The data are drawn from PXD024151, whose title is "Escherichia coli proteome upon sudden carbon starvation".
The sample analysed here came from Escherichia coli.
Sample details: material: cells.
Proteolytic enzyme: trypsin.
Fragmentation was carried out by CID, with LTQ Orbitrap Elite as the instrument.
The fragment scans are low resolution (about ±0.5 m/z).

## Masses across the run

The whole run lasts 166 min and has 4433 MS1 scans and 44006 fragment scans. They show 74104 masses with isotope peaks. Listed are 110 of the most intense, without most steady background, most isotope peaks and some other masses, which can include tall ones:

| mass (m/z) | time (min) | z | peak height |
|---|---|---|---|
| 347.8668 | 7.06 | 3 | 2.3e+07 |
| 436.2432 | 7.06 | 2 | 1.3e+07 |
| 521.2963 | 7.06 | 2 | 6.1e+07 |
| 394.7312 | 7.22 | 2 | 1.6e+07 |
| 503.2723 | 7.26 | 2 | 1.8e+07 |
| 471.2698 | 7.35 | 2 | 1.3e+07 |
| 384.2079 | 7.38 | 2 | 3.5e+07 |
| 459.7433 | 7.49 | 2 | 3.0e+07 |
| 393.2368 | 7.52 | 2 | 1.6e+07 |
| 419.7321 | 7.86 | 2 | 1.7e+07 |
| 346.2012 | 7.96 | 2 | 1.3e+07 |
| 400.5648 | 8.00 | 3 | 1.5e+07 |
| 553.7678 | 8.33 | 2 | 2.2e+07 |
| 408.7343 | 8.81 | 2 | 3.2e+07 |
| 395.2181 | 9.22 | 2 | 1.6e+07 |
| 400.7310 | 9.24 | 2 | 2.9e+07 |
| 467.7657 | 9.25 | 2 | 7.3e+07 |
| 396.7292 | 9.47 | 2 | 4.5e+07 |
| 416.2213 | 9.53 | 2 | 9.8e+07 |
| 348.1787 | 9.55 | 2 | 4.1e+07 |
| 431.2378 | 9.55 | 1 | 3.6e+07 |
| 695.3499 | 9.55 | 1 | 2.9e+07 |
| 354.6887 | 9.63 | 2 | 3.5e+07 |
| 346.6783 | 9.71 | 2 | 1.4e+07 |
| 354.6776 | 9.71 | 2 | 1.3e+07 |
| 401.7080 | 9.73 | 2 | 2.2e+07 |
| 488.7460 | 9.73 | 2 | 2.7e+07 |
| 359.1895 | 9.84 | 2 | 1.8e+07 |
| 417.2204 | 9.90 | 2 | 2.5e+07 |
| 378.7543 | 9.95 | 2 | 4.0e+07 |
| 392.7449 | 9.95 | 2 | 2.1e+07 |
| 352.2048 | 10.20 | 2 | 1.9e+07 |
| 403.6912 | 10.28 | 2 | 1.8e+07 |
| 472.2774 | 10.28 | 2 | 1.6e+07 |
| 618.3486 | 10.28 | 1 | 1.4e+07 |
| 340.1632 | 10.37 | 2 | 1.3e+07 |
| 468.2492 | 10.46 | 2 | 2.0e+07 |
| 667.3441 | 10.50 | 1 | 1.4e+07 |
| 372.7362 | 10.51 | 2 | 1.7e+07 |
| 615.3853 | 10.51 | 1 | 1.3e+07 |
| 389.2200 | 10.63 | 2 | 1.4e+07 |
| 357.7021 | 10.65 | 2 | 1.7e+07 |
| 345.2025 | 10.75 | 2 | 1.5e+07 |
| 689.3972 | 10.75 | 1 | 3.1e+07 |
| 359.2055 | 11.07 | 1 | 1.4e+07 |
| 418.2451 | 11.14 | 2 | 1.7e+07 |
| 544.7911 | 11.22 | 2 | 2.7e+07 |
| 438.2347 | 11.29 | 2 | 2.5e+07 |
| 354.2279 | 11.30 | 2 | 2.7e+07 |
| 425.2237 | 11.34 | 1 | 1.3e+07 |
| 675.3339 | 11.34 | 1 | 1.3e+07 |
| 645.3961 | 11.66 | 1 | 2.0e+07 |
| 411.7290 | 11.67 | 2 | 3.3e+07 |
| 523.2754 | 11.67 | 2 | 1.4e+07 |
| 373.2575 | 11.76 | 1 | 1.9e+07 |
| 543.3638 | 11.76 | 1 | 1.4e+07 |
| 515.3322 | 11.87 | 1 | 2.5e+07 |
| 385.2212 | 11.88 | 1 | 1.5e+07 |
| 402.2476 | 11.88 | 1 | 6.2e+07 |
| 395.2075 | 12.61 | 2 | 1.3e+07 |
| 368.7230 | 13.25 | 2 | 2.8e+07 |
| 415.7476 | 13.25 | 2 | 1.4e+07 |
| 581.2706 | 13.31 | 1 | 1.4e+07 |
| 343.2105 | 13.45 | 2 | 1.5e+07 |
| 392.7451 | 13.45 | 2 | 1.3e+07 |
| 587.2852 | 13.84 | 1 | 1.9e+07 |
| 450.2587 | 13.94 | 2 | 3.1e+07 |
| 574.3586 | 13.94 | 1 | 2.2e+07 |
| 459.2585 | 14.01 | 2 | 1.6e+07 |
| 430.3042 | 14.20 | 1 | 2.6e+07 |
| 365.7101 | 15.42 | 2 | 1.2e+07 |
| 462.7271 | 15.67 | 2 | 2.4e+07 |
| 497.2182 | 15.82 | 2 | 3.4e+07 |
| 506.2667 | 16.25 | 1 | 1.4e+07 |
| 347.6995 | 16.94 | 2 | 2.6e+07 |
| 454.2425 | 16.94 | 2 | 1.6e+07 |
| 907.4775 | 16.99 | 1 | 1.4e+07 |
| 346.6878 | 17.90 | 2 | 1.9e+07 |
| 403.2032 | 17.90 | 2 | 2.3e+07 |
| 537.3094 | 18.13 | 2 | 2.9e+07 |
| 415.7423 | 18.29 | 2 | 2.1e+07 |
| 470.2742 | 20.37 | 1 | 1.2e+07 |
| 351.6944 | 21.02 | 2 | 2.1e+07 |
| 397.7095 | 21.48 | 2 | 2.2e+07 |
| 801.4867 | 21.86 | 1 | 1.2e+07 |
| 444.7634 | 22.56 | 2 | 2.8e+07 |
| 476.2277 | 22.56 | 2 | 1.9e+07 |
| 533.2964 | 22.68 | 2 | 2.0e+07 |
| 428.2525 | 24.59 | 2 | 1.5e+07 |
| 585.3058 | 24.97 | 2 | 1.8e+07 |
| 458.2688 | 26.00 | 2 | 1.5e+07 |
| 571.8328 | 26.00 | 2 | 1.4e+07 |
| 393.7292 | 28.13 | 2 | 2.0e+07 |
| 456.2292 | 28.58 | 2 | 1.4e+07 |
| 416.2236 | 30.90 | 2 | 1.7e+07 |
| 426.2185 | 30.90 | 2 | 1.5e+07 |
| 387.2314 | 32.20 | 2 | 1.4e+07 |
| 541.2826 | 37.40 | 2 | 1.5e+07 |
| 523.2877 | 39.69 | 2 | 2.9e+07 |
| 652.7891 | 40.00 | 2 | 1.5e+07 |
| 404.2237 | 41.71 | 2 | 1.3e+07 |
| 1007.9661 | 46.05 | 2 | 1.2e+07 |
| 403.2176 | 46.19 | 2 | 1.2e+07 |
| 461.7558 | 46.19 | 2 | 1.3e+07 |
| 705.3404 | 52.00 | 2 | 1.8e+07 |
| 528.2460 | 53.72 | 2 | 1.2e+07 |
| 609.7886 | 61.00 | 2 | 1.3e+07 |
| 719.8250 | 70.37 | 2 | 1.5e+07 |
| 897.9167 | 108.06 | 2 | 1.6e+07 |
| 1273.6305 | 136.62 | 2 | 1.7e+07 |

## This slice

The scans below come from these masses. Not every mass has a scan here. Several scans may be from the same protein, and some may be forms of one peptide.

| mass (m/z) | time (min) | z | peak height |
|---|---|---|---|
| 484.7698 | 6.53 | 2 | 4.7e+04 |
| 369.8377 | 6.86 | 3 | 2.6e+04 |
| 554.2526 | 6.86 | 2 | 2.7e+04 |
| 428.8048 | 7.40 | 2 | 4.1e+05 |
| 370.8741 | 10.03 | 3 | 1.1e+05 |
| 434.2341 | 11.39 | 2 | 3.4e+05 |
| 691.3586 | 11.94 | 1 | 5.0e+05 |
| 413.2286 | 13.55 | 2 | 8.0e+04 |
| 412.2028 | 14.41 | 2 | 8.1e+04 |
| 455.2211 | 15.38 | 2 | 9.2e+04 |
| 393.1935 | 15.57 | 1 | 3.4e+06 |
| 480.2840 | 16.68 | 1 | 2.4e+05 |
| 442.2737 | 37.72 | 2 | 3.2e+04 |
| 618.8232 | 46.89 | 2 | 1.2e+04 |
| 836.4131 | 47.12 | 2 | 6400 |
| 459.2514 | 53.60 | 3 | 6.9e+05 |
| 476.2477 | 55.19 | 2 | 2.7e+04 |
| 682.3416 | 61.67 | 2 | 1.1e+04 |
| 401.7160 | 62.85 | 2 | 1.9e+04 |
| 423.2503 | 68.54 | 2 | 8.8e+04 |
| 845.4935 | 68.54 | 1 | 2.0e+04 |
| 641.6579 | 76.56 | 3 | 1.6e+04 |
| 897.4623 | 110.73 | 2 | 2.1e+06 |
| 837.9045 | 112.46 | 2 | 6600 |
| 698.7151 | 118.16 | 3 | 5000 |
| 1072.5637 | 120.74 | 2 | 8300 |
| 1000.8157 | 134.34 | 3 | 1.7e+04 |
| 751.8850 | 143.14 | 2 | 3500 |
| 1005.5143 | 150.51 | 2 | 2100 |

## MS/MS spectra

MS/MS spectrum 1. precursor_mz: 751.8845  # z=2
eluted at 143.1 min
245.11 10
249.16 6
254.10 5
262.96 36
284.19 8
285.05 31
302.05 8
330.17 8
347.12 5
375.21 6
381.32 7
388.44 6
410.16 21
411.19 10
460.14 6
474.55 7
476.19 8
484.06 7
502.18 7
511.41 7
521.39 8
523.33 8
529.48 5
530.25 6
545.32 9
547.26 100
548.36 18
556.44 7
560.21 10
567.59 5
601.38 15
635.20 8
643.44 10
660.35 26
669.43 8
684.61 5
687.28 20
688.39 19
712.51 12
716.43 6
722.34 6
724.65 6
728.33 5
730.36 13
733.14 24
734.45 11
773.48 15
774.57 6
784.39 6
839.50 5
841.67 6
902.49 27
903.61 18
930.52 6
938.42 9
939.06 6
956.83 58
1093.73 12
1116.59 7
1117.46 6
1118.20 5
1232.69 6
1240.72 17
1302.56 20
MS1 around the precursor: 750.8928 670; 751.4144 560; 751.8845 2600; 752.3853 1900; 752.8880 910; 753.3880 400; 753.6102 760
Assigned peaks: y4 at 547.26, b9 at 956.83, y2 at 262.96, y7 at 902.49, y5 at 660.35, y3 at 410.16, y11 at 1302.56, y7 13C at 903.61, y4 13C at 548.36, b11 at 1240.72, y6 at 773.48, b6 at 601.38, b7 at 730.36, b7-H2O at 712.51, b10 at 1093.73, y2-H2O at 245.11, b9-H2O at 938.42, b12++ at 669.43, b5 at 502.18, y9 at 1116.59, y6 13C at 774.57, y9 13C at 1117.46, b3-H2O at 254.10
Sequence: VTADDVELIHFPF
Posterior probability: 99%
From: UDP-2,3-diacylglucosamine hydrolase (lpxH, Q8XCU1)

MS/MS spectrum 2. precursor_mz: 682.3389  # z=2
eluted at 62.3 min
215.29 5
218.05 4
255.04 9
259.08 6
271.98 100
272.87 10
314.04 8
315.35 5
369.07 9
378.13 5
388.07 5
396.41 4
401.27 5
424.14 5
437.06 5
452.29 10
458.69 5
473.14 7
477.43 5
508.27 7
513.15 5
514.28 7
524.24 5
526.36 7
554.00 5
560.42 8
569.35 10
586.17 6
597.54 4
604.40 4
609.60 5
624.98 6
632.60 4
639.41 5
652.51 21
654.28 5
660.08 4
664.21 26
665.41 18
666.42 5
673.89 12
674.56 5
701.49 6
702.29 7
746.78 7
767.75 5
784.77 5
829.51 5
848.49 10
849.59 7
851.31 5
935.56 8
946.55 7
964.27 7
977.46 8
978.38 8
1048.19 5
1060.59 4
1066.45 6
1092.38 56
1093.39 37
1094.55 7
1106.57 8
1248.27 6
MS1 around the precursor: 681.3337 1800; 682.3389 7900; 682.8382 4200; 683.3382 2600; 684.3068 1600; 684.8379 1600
Assigned peaks: y2 at 271.98, b9 at 1092.38, b9 13C at 1093.39, y2-NH3 at 255.04, b3-H2O at 314.04, y4 at 514.28, y3 at 401.27
Sequence: DESFTNRLEPR
Posterior probability: 99%
From: Protein HtrL (htrL, P25666)

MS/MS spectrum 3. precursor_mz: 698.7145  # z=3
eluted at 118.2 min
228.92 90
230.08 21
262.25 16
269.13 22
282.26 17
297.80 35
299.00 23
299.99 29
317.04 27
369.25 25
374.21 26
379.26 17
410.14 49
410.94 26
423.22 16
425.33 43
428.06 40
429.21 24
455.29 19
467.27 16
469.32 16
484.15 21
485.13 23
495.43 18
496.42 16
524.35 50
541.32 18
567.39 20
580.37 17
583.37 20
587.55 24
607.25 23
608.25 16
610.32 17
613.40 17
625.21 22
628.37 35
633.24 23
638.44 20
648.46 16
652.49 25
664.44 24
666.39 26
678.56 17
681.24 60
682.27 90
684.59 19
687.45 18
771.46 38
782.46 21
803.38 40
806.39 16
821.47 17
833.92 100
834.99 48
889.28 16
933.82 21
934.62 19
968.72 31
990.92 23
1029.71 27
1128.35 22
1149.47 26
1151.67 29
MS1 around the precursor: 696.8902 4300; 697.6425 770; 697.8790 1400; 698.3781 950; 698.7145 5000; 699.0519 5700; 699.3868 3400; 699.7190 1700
Assigned peaks: y16++ at 833.92, b2 at 228.92, b4-H2O at 410.14, b4 at 428.06, b3 at 299.99, b5 at 485.13, y19++ at 990.92, y18++ at 933.82, y4-NH3 or y8++ at 484.15, y5 at 638.44, b10-H2O++ at 455.29, y11++ at 648.46
Sequence: IDAQGGSGIQTVTDLHQLLK
Posterior probability: 90%
From: Fructose-6-phosphate aldolase 1 (fsaA, P78055)

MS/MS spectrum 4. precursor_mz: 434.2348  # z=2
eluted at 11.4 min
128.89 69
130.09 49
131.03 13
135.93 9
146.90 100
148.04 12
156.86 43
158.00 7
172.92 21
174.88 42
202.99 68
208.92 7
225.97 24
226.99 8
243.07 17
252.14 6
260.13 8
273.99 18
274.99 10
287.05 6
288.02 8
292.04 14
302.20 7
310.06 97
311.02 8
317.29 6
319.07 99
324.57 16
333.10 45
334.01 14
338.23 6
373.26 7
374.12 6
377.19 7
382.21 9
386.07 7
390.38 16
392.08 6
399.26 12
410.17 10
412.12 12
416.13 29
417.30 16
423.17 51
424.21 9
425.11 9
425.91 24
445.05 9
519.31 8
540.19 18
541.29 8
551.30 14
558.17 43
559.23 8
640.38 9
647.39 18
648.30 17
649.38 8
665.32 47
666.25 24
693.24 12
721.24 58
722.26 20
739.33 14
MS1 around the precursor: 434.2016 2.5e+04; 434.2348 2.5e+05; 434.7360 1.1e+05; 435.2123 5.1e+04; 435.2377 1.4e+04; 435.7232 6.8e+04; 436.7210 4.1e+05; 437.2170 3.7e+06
Assigned peaks: y1 at 146.90, y2 at 310.06, b2 at 202.99, b6 at 721.24, y3 at 423.17, y5 at 665.32, y5++ at 333.10, b5 at 558.17, a2 at 174.88, y5 13C at 666.25, b6 13C at 722.26, b5-H2O at 540.19, y2-H2O at 292.04, y4 at 551.30, a6 at 693.24, y3 13C at 424.21, imm. Y at 135.93, b4 at 445.05, b5 13C at 559.23
Sequence: SDNKLYK
Posterior probability: 99%
From: Universal stress protein D (uspD, P0AAB8)

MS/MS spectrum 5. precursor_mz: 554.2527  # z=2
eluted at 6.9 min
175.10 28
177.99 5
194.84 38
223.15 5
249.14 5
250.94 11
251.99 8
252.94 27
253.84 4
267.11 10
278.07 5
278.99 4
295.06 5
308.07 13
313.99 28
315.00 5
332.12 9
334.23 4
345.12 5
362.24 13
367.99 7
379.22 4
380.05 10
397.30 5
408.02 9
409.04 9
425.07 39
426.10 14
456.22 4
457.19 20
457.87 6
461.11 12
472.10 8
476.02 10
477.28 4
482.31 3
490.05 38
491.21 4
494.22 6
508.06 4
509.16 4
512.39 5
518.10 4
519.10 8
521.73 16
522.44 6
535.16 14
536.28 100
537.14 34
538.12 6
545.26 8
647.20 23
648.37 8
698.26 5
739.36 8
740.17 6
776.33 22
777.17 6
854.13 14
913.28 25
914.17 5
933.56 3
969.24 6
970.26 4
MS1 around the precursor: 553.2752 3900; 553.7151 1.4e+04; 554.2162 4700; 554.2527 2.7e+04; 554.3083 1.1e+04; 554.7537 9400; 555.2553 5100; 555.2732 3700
Assigned peaks: b2 at 194.84, y1 at 175.10, b3-H2O at 313.99, y8 at 913.28, y6 at 647.20, y7 at 776.33, y8++ at 457.19, b4 at 461.11, y4 at 476.02, b3 at 332.12, p-H2O++ at 545.26, y6 13C at 648.37, y7 13C at 777.17, y8 13C at 914.17, b5 at 518.10
Sequence: GHHEGNVSDR
Posterior probability: 99%
From: Poly(A) polymerase I (pcnB, P0ABF3)

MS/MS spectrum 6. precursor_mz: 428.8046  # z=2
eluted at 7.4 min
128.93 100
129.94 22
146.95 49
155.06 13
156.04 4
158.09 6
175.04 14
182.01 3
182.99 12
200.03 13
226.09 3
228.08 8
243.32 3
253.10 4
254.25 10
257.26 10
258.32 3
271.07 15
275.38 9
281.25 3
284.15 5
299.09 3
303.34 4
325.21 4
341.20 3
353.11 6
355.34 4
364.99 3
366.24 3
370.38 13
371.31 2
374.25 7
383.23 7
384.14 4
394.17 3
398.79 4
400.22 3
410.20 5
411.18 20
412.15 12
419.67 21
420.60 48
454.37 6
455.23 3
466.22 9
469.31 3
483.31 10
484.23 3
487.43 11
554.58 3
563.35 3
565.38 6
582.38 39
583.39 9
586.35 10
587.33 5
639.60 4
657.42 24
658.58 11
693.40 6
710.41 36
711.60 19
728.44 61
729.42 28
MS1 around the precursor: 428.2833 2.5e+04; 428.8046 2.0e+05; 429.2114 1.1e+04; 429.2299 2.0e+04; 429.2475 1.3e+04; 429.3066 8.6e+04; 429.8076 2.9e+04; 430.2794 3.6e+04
Assigned peaks: y7 at 728.44, y1 at 146.95, p-NH3++ at 420.60, b6 at 582.38, b7 at 710.41, y7 13C at 729.42, y6 at 657.42, p-H2O++ at 419.67, b7 13C at 711.60, b3 at 271.07, b2 at 200.03, b2-NH3 at 182.99, y6 13C at 658.58, y4 at 487.43, y5 at 586.35, b5 at 483.31, b6 13C at 583.39, b5-NH3 at 466.22, y3 at 374.25, b6-NH3 at 565.38, b7-NH3 at 693.40, b4-NH3 at 353.11, y5 13C at 587.33, b3-H2O at 253.10, y4-H2O at 469.31, b2-H2O at 182.01, b5 13C at 484.23
Sequence: KAAVLVKK
Posterior probability: 99%
From: Large ribosomal subunit protein uL22 (rplV, P61177)

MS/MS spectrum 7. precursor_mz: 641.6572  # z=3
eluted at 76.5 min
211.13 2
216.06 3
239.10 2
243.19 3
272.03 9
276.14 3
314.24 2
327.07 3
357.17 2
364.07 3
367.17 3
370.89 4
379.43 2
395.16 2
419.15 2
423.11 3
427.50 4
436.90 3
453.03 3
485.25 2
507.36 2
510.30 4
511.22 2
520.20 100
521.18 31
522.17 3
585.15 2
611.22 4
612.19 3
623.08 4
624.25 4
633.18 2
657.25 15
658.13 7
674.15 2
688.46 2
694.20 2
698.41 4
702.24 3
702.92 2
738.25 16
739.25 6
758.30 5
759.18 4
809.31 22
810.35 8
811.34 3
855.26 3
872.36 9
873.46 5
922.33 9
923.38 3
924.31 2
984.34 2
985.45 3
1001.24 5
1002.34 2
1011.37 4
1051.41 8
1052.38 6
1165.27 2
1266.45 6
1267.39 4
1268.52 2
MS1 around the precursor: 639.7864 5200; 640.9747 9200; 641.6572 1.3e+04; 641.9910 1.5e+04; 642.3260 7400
Assigned peaks: y4 at 520.20, y4 13C at 521.18, b8 at 809.31, b7 at 738.25, y5 at 657.25, y7 at 872.36, b9 at 922.33, b8 13C at 810.35, b10 at 1051.41, y5 13C at 658.13, b10 13C at 1052.38, b12 at 1266.45, b7 13C at 739.25, y7 13C at 873.46, y6 at 758.30, b12 13C at 1267.39, a6 at 611.22, y3 at 423.11, b9 13C at 923.38, b4 at 453.03, y2 at 276.14, b13++ at 702.24, y8-NH3 at 984.34
Sequence: [Gln->pyro-Glu]-QANRGEVALENTHPFTR
Posterior probability: 99%
From: Putative glutamine amidotransferase YafJ (yafJ, Q47147)

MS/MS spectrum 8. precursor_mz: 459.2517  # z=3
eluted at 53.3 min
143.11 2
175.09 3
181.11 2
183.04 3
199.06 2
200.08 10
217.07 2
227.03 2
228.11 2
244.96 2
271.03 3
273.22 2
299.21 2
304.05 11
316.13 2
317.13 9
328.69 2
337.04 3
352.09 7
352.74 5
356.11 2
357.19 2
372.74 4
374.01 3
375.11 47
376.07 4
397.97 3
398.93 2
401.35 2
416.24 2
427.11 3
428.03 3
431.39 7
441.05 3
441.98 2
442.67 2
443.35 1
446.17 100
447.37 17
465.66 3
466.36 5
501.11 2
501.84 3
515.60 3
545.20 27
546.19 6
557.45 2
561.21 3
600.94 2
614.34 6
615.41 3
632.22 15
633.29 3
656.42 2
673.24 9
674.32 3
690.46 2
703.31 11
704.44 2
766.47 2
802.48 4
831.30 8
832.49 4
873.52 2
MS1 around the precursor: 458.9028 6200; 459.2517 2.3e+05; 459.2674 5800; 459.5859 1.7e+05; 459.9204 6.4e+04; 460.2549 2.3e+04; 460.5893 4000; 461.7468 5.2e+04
Assigned peaks: y4 at 446.17, y3 at 375.11, y5 at 545.20, b6 at 632.22, y2 at 304.05, b7 at 703.31, y6 at 673.24, b3 at 317.13, b8 at 831.30, b7++ at 352.09, y5 13C at 546.19, y3 13C at 376.07, y7++ at 372.74, b8 13C at 832.49, b5 at 561.21, y1 at 175.09, y6++ at 337.04, b9++ at 465.66, y6 13C at 674.32, b6 13C at 633.29, b7 13C at 704.44
Sequence: KSTPFAAQVAAER
Posterior probability: 99%
From: Small ribosomal subunit protein uS11 (rpsK, P0A7S1)

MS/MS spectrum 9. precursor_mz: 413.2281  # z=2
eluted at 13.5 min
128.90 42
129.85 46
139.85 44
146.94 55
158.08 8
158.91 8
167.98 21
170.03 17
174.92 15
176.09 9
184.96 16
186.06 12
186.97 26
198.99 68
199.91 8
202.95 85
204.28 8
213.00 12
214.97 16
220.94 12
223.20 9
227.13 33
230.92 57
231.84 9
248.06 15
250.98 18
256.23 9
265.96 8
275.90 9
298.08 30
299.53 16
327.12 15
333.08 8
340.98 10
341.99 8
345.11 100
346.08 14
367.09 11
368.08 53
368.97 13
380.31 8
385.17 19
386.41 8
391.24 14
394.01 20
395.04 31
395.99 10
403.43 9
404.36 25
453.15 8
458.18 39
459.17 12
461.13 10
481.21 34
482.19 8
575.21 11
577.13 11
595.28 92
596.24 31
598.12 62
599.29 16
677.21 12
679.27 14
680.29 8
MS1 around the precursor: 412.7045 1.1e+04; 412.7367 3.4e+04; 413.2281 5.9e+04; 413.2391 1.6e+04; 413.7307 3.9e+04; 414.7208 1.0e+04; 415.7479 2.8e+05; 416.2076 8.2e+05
Assigned peaks: y3 at 345.11, y5 at 595.28, a2 at 202.95, b2 at 230.92, y1 at 146.94, b3 at 368.08, y4 at 458.18, b4 at 481.21, y5 13C at 596.24, y5++ at 298.08, p-H2O++ at 404.36, y3-H2O at 327.12, y2 at 248.06, b6 at 679.27, b3 13C at 368.97, y4 13C at 459.17, b2-H2O at 213.00, b6 13C at 680.29, b4 13C at 482.19
Sequence: TEHLPTK
Posterior probability: 99%
From: Transcription-repair-coupling factor (mfd, P30958)

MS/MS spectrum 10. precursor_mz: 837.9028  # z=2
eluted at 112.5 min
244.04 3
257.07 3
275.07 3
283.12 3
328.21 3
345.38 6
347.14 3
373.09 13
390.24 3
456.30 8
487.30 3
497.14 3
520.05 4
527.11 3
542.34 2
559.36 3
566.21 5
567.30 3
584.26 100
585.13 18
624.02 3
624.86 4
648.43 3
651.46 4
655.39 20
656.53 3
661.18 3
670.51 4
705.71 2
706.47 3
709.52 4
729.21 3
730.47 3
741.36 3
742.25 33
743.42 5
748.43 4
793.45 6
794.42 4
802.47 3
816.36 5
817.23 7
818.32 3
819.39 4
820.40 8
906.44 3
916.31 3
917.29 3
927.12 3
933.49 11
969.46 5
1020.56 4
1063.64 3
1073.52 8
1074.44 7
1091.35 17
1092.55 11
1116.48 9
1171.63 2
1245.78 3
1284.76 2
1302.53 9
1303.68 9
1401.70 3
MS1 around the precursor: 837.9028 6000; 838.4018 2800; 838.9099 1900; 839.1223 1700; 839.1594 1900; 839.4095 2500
Assigned peaks: y5 at 584.26, y7 at 742.25, y6 at 655.39, y5 13C at 585.13, b9 at 1091.35, b2 at 373.09, b7 at 933.49, b9 13C at 1092.55, y10 at 1116.48, y12 13C at 1303.68, y12 at 1302.53, b9-H2O at 1073.52, b6-NH3 at 817.23, y7 13C at 743.42, y5-H2O at 566.21, y9 at 969.46, b6-H2O at 816.36, y3 at 390.24, y2 at 275.07, y4 at 487.30, b6-NH3 13C at 818.32, b7-NH3 at 916.31, y6 13C at 656.53, y2-H2O at 257.07
Sequence: WWGEFQVSAPPDQK
Posterior probability: 99%
From: Poly(A) polymerase I (pcnB, P0ABF3)

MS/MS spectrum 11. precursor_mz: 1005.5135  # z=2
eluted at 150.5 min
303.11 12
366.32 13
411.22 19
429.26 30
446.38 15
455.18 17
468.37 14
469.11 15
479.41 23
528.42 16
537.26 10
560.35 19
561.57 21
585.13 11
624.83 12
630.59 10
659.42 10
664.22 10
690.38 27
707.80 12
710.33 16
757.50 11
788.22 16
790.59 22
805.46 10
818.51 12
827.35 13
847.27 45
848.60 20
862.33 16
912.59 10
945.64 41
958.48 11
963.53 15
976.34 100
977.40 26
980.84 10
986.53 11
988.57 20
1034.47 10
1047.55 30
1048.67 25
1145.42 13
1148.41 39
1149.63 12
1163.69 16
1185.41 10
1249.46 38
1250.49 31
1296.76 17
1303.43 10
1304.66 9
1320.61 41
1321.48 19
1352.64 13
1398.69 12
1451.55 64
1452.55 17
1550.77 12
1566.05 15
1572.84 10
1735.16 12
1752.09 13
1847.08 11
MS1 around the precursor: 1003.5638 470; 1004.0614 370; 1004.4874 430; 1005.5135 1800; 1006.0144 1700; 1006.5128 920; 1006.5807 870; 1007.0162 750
Assigned peaks: y9 at 976.34, y14 at 1451.55, y8 at 847.27, y13 at 1320.61, y11 at 1148.41, y12 at 1249.46, y12 13C at 1250.49, y10 at 1047.55, b6 at 690.38, y9 13C at 977.40, y10 13C at 1048.67, y13 13C at 1321.48, y5 at 560.35, y14 13C at 1452.55, b11 at 1163.69, b8 at 862.33, b9 at 963.53, y4 at 446.38, b11-H2O at 1145.42, y15 at 1550.77, y9-H2O at 958.48, b10 at 1034.47, y6 at 659.42
Sequence: LFAQVMATTAEGMVNDALK
Posterior probability: 99%
From: Fructose-6-phosphate aldolase 1 (fsaA, P78055)

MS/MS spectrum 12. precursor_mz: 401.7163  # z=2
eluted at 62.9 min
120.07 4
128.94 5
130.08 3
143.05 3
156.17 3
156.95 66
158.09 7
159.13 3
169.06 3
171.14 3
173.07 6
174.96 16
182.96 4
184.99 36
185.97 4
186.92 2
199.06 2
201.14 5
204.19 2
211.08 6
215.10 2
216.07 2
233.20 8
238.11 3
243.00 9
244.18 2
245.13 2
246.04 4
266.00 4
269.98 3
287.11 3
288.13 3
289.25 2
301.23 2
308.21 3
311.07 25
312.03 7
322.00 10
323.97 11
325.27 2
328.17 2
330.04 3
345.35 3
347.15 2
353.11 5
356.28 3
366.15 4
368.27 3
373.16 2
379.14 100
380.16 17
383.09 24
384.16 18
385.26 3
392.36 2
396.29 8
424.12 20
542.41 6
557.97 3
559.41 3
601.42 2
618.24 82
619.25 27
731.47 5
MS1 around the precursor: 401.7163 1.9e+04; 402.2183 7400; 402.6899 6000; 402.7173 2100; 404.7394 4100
Assigned peaks: y3 at 379.14, y6 at 618.24, a2 at 156.95, b2 at 184.99, y6 13C at 619.25, b5 at 424.12, y3 13C at 380.16, y1 at 174.96, y2 at 322.00, b4 at 353.11, imm. F at 120.07
Sequence: ALN[Ammonia-loss]AAGFR
Posterior probability: 65%
From: Small ribosomal subunit protein uS11 (rpsK, P0A7S1), if the peptide is right

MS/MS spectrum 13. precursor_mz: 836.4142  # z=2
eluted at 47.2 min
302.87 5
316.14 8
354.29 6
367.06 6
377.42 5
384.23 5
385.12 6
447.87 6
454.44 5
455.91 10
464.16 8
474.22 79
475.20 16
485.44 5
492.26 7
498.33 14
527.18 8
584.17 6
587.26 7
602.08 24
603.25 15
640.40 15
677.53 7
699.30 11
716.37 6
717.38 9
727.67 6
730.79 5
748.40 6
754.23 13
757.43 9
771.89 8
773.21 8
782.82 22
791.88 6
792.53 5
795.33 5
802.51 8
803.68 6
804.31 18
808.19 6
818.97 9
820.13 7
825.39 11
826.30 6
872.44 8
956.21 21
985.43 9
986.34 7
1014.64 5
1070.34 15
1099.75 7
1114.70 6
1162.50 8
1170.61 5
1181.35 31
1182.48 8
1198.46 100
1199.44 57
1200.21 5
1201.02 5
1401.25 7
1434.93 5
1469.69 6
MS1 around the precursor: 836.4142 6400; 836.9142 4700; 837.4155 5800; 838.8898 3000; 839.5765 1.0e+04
Assigned peaks: b11 at 1198.46, y5 at 474.22, b11 13C at 1199.44, b11-NH3 at 1181.35, y6 at 602.08, b9 at 956.21, y5 13C at 475.20, b6 at 640.40, b10 at 1070.34, b7 at 754.23, b8 at 825.39, y7-NH3 at 699.30, b11-NH3 13C at 1182.48, b8 13C at 826.30, b8-NH3 at 808.19, y6-H2O at 584.17, y7 at 716.37
Sequence: VLAARENAMNQPGTEA
Posterior probability: 99%
From: Riboflavin synthase (ribC, P0AFU8)

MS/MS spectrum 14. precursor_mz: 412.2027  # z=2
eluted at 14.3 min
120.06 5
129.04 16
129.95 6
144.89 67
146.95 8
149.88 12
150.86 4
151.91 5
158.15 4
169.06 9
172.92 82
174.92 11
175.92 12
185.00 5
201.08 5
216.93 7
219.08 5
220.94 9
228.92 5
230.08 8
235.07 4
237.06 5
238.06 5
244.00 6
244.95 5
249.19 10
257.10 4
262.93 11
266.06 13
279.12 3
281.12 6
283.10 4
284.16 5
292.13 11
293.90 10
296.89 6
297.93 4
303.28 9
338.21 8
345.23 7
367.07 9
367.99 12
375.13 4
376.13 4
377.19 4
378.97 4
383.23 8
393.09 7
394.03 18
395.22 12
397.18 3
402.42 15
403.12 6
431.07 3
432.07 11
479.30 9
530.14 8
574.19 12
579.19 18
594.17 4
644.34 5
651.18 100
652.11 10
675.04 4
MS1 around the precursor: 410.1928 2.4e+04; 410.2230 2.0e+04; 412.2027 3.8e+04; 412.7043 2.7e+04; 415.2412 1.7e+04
Assigned peaks: y6 at 651.18, b2 at 172.92, a2 at 144.89, y1-H2O at 129.04, y2 at 293.90, y6 13C at 652.11, y4 at 479.30, y1 at 146.95, b6 at 530.14, b3 at 230.08, imm. F at 120.06, y5 at 594.17
Sequence: TAGN[Deamidated]GQFK
Posterior probability: 95%
From: Glutamine-binding periplasmic protein (glnH, P0AEQ5)

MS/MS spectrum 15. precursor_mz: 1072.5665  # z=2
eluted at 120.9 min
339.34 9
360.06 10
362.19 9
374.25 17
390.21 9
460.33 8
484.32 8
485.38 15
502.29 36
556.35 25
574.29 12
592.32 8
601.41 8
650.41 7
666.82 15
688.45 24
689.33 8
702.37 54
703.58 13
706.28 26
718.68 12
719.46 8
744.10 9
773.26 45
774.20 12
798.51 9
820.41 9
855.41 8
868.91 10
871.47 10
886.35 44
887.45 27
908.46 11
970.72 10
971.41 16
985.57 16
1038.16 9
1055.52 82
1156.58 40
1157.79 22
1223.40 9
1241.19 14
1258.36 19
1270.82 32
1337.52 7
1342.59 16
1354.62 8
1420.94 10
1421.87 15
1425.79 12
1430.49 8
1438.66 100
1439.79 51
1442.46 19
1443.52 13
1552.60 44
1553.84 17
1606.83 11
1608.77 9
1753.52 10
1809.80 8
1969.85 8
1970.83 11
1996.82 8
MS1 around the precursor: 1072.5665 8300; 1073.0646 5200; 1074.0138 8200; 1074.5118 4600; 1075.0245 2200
Assigned peaks: y15 at 1438.66, y7 at 702.37, y15 13C at 1439.79, y8 at 773.26, y9 at 886.35, y16 at 1552.60, y12 at 1156.58, y5 at 502.29, y13 at 1270.82, y9 13C at 887.45, b6 at 706.28, b6-H2O at 688.45, b12 at 1258.36, b14 at 1442.46, y4 at 374.25, y10 at 985.57, b9-NH3 at 971.41, b14 13C at 1443.52, b14-NH3 at 1425.79, y8 13C at 774.20, b5-H2O at 574.29, b3-H2O at 360.06, b13-NH3 at 1354.62, y6 at 601.41, b5 at 592.32, b20 at 1969.85
Sequence: TFETINPANGNVLATVQAAGR
Posterior probability: 99%
From: Betaine aldehyde dehydrogenase (betB, Q7AH91)

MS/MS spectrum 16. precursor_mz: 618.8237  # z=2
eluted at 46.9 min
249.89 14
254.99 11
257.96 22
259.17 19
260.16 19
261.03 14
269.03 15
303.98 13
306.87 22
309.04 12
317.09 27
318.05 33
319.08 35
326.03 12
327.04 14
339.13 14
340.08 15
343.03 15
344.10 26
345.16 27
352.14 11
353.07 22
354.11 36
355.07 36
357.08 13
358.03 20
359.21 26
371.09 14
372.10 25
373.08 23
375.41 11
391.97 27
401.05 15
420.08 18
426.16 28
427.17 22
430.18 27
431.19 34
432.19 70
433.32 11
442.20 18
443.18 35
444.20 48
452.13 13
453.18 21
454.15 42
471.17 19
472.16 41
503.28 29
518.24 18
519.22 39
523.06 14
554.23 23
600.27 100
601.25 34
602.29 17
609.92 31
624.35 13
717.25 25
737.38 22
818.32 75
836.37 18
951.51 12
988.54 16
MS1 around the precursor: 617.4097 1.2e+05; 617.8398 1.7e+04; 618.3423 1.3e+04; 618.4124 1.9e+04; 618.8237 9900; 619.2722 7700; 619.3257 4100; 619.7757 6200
Assigned peaks: p-H2O++ at 609.92, y7 at 737.38, y8 at 836.37, b9-NH3 at 988.54, b3 at 401.05, b2-NH3 at 269.03, y4 at 452.13, y6 at 624.35, y9 at 951.51
Sequence: ERDVLTAGYGR
Posterior probability: 99%
From: Uncharacterized protein YdiY (ydiY, P76206)

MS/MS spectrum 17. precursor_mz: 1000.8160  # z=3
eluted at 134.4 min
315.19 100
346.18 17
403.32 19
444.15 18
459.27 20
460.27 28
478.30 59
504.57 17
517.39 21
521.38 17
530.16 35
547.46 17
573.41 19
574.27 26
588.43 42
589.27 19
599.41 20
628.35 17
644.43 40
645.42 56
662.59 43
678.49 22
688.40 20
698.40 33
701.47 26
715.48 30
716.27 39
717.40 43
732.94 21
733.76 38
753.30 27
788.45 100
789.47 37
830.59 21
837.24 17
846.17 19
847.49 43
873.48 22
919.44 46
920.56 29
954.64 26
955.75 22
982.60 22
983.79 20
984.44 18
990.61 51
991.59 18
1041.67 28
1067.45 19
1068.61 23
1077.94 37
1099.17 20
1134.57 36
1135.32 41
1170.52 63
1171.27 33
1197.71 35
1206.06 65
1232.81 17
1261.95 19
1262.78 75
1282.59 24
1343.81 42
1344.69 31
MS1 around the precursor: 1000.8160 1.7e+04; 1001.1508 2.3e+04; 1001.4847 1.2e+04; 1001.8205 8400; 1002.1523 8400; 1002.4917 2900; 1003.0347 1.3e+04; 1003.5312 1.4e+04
Assigned peaks: b3 at 315.19, y7 at 788.45, y21++ at 1170.52, b4 at 478.30, y17+++ or b6-NH3 at 645.42, y9 at 990.61, y8 at 919.44, b8 at 847.49, y24++ at 1343.81, y5 at 588.43, b6-H2O at 644.43, y7 13C at 789.47, y19++ at 1077.94, y20++ at 1134.57, b7-H2O at 715.48, y8 13C at 920.56, b4-H2O or y8++ at 460.27, b19++ at 1041.67, y15+++ or b5-NH3 at 574.27, y6 at 701.47, y19-H2O++ at 1068.61, y4 at 517.39, y3 at 403.32, b10 at 1067.45, y5 13C at 589.27, b5-H2O at 573.41, y9 13C at 991.59, y11 at 1232.81
Sequence: NSLYLAANGYDVDAWDKNAMSIANVER
Posterior probability: 99%
From: Tellurite methyltransferase (tehB, P25397)

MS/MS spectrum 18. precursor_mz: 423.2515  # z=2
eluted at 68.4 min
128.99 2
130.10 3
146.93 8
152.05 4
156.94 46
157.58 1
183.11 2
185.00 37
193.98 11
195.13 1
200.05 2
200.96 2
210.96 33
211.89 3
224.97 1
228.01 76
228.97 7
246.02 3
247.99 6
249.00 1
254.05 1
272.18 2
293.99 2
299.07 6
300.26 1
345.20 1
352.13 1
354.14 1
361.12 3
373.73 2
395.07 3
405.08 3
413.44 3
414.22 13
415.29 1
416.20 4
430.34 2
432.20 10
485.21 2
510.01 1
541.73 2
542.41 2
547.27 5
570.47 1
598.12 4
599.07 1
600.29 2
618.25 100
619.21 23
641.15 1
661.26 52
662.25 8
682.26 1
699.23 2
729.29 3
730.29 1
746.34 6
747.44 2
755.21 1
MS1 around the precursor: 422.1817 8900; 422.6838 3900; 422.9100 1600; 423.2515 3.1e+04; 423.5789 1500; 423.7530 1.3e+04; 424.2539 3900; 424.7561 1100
Assigned peaks: y5 at 618.25, b2 at 228.01, b2-NH3 at 210.96, y5 13C at 619.21, y4 at 432.20, y1 at 146.93, y6 at 746.34, y2 at 247.99, b5 at 598.12, y6-NH3 at 729.29, y3 at 361.12, y6++ at 373.73, y5-H2O at 600.29, b6 at 699.23, a2 at 200.05, y1-H2O at 128.99, y6 13C at 747.44, y6-NH3 13C at 730.29, b5 13C at 599.07
Sequence: VQWALTK
Posterior probability: 90%
From: Phosphate import ATP-binding protein PstB (pstB, P0AAH2)

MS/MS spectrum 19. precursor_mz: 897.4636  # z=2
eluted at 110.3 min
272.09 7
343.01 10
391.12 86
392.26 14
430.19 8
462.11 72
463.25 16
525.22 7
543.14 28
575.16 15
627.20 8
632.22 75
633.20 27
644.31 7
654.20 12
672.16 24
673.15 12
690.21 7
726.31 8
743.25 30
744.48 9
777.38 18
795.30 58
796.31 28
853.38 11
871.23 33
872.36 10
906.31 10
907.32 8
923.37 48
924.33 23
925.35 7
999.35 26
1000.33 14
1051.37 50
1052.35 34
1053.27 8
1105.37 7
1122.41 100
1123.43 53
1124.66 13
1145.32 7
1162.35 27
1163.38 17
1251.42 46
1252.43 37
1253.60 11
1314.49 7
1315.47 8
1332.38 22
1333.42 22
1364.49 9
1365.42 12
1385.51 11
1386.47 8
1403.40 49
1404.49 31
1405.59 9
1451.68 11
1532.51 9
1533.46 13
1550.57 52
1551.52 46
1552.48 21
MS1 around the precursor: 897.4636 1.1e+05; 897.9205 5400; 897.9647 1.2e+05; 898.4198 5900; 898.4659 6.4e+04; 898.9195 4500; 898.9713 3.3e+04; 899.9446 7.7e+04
Assigned peaks: y10 at 1122.41, y3 at 391.12, y6 at 632.22, y4 at 462.11, y7 at 795.30, y10 13C at 1123.43, b15 at 1550.57, y9 at 1051.37, b14 at 1403.40, y8 at 923.37, y11 at 1251.42, b15 13C at 1551.52, y11 13C at 1252.43, y9 13C at 1052.35, b9 at 871.23, b14 13C at 1404.49, b8 at 743.25, y7 13C at 796.31, b6 at 543.14, y6 13C at 633.20, b11 at 1162.35, b10 at 999.35, b7 at 672.16, y8 13C at 924.33, b13 at 1332.38, b13 13C at 1333.42, b11 13C at 1163.38, y4 13C at 463.25, y5 at 575.16, y3 13C at 392.26, b10 13C at 1000.33, b7 13C at 673.15, b7-H2O at 654.20, y13 at 1451.68, b14-H2O at 1385.51, y8-NH3 at 906.31, b4 at 343.01, b9 13C at 872.36, b15-H2O at 1532.51, y12 at 1364.49, y13++ at 726.31, b5 at 430.19, b13-NH3 at 1315.47, y8-NH3 13C at 907.32, b13-H2O at 1314.49, y10-NH3 at 1105.37, a7 at 644.31, b11-NH3 at 1145.32, b6-H2O at 525.22
Sequence: AVGDSLEAQQYGIAFPK
Posterior probability: 99%
From: Glutamine-binding periplasmic protein (glnH, P0AEQ5)

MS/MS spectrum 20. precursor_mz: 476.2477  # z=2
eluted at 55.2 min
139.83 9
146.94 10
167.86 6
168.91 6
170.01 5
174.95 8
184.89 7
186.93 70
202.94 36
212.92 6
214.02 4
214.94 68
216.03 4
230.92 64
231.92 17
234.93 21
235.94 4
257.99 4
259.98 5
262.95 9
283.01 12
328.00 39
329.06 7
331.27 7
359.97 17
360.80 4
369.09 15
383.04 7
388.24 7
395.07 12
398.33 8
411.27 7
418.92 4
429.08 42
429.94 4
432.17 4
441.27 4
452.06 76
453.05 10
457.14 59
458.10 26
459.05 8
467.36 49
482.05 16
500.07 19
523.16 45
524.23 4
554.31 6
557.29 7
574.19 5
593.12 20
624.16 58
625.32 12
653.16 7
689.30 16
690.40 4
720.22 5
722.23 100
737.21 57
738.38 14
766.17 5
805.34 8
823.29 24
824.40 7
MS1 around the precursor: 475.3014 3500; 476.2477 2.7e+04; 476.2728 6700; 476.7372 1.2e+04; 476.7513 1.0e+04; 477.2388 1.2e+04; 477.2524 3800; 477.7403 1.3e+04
Relative to scan 16, the neutral mass is about 285.15 Da lighter. Recurring here: scan 16's y4, y6 and y7.
Assigned peaks: y4 at 452.06, a2 at 186.93, b2 at 214.94, y6 at 624.16, y7 at 737.21, p-H2O++ at 467.36, y5 at 523.16, b4 at 429.08, b3 at 328.00, b5 at 500.07, b5-H2O at 482.05, y7++ at 369.09, y7 13C at 738.38, y3 at 395.07, y6 13C at 625.32, y4 13C at 453.05, y1 at 174.95, b6 at 557.29, y5 13C at 524.23, b4 13C at 429.94
Sequence: DVLTAGYGR
Posterior probability: 90%
From: Uncharacterized protein YdiY (ydiY, P76206)

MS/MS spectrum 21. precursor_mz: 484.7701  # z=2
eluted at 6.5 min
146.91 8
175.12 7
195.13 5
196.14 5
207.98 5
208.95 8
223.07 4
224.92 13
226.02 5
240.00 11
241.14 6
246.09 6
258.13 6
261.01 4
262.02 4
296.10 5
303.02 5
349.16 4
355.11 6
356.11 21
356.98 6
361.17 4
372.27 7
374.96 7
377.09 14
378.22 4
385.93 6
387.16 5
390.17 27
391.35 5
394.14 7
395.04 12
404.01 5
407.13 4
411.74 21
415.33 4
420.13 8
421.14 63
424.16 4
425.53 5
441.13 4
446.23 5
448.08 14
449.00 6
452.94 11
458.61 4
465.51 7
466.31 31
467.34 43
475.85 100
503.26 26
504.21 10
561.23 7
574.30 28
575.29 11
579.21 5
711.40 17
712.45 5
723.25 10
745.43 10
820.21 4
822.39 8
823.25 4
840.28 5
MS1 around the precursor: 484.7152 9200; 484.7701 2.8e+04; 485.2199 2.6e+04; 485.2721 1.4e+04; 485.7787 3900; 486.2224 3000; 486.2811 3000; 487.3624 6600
Assigned peaks: p-H2O++ at 475.85, b4 at 466.31, y5 at 574.30, y3 at 390.17, y4 at 503.26, y6++ at 356.11, y6 at 711.40, b3-H2O at 377.09, b4-H2O at 448.08, b3 at 395.04, y5 13C at 575.29, b2-H2O at 240.00, y4 13C at 504.21, y1 at 146.91, y3-H2O at 372.27, b5-H2O at 561.23, b2 at 258.13, b4-H2O 13C at 449.00, y6 13C at 712.45, b5 at 579.21, y3 13C at 391.35
Sequence: EQHAISRK
Posterior probability: 99%
From: Poly(A) polymerase I (pcnB, P0ABF3)

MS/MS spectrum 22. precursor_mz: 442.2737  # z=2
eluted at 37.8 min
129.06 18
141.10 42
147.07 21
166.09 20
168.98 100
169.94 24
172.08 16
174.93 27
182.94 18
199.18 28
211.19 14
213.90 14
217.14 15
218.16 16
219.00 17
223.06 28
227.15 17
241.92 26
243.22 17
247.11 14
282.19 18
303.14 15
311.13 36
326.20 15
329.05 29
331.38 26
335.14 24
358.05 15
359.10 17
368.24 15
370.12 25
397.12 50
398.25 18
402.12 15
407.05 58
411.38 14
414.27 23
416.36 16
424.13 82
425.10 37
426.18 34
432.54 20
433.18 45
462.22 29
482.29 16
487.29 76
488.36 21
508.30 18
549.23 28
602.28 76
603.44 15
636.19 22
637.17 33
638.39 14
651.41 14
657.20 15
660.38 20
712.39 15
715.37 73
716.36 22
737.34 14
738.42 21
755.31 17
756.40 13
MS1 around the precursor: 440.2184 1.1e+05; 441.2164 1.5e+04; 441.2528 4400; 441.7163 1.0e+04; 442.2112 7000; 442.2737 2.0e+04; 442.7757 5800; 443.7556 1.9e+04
Assigned peaks: b2 at 168.98, y4 at 487.29, y5 at 602.28, y6 at 715.37, b4 at 397.12, p-H2O++ at 433.18, a2 at 141.10, y6 13C at 716.36, y1 at 147.07, y4 13C at 488.36, b3 at 282.19, y1-H2O at 129.06, y3 at 416.36, y2 at 303.14, y5 13C at 603.44, b7 at 737.34
Sequence: APLDALRK
Posterior probability: 99%
From: Transcription-repair-coupling factor (mfd, P30958)

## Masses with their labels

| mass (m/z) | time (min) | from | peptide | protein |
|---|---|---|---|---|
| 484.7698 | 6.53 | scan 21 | EQHAISRK | pcnB |
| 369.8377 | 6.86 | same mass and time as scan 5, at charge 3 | GHHEGNVSDR | pcnB |
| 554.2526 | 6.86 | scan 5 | GHHEGNVSDR | pcnB |
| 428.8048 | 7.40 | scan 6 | KAAVLVKK | rplV |
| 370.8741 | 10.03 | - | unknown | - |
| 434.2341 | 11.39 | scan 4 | SDNKLYK | uspD |
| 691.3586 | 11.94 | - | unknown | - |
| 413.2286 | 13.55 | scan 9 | TEHLPTK | mfd |
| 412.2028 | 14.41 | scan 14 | TAGN[Deamidated]GQFK | glnH |
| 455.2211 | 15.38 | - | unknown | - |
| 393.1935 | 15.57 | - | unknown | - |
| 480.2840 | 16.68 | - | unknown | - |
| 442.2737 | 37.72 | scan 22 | APLDALRK | mfd |
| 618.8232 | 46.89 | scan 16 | ERDVLTAGYGR | ydiY |
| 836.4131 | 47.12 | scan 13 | VLAARENAMNQPGTEA | ribC |
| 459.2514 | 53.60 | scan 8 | KSTPFAAQVAAER | rpsK |
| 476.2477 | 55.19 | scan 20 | DVLTAGYGR | ydiY |
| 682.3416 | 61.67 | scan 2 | DESFTNRLEPR | htrL |
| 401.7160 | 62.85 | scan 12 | ALN[Ammonia-loss]AAGFR (uncertain) | rpsK, if the peptide is right |
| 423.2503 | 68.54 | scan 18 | VQWALTK | pstB |
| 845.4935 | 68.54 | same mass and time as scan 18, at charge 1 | VQWALTK | pstB |
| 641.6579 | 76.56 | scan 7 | [Gln->pyro-Glu]-QANRGEVALENTHPFTR | yafJ |
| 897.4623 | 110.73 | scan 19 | AVGDSLEAQQYGIAFPK | glnH |
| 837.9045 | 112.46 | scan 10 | WWGEFQVSAPPDQK | pcnB |
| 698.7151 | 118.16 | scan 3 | IDAQGGSGIQTVTDLHQLLK | fsaA |
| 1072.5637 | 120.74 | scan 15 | TFETINPANGNVLATVQAAGR | betB |
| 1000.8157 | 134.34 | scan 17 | NSLYLAANGYDVDAWDKNAMSIANVER | tehB |
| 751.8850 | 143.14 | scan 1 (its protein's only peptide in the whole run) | VTADDVELIHFPF | lpxH (rests on one peptide) |
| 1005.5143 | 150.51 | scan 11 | LFAQVMATTAEGMVNDALK | fsaA |

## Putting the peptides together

- Scans 3 and 11: 2 peptides of Fructose-6-phosphate aldolase 1 (fsaA, P78055). These scans cover residues 56-74 and 135-154 of its 220 residues.
- Scans 5, 10 and 21: 3 peptides of Poly(A) polymerase I (pcnB, P0ABF3). These scans cover residues 35-42, 125-134 and 422-435 of its 465 residues.
- Scans 9 and 22: 2 peptides of Transcription-repair-coupling factor (mfd, P30958). These scans cover residues 341-347 and 369-376 of its 1148 residues.
- Scans 14 and 19: 2 peptides of Glutamine-binding periplasmic protein (glnH, P0AEQ5). These scans cover residues 189-213 of its 248 residues.
- Scans 16 and 20: 2 peptides of Uncharacterized protein YdiY (ydiY, P76206). These scans cover residues 130-140 of its 252 residues.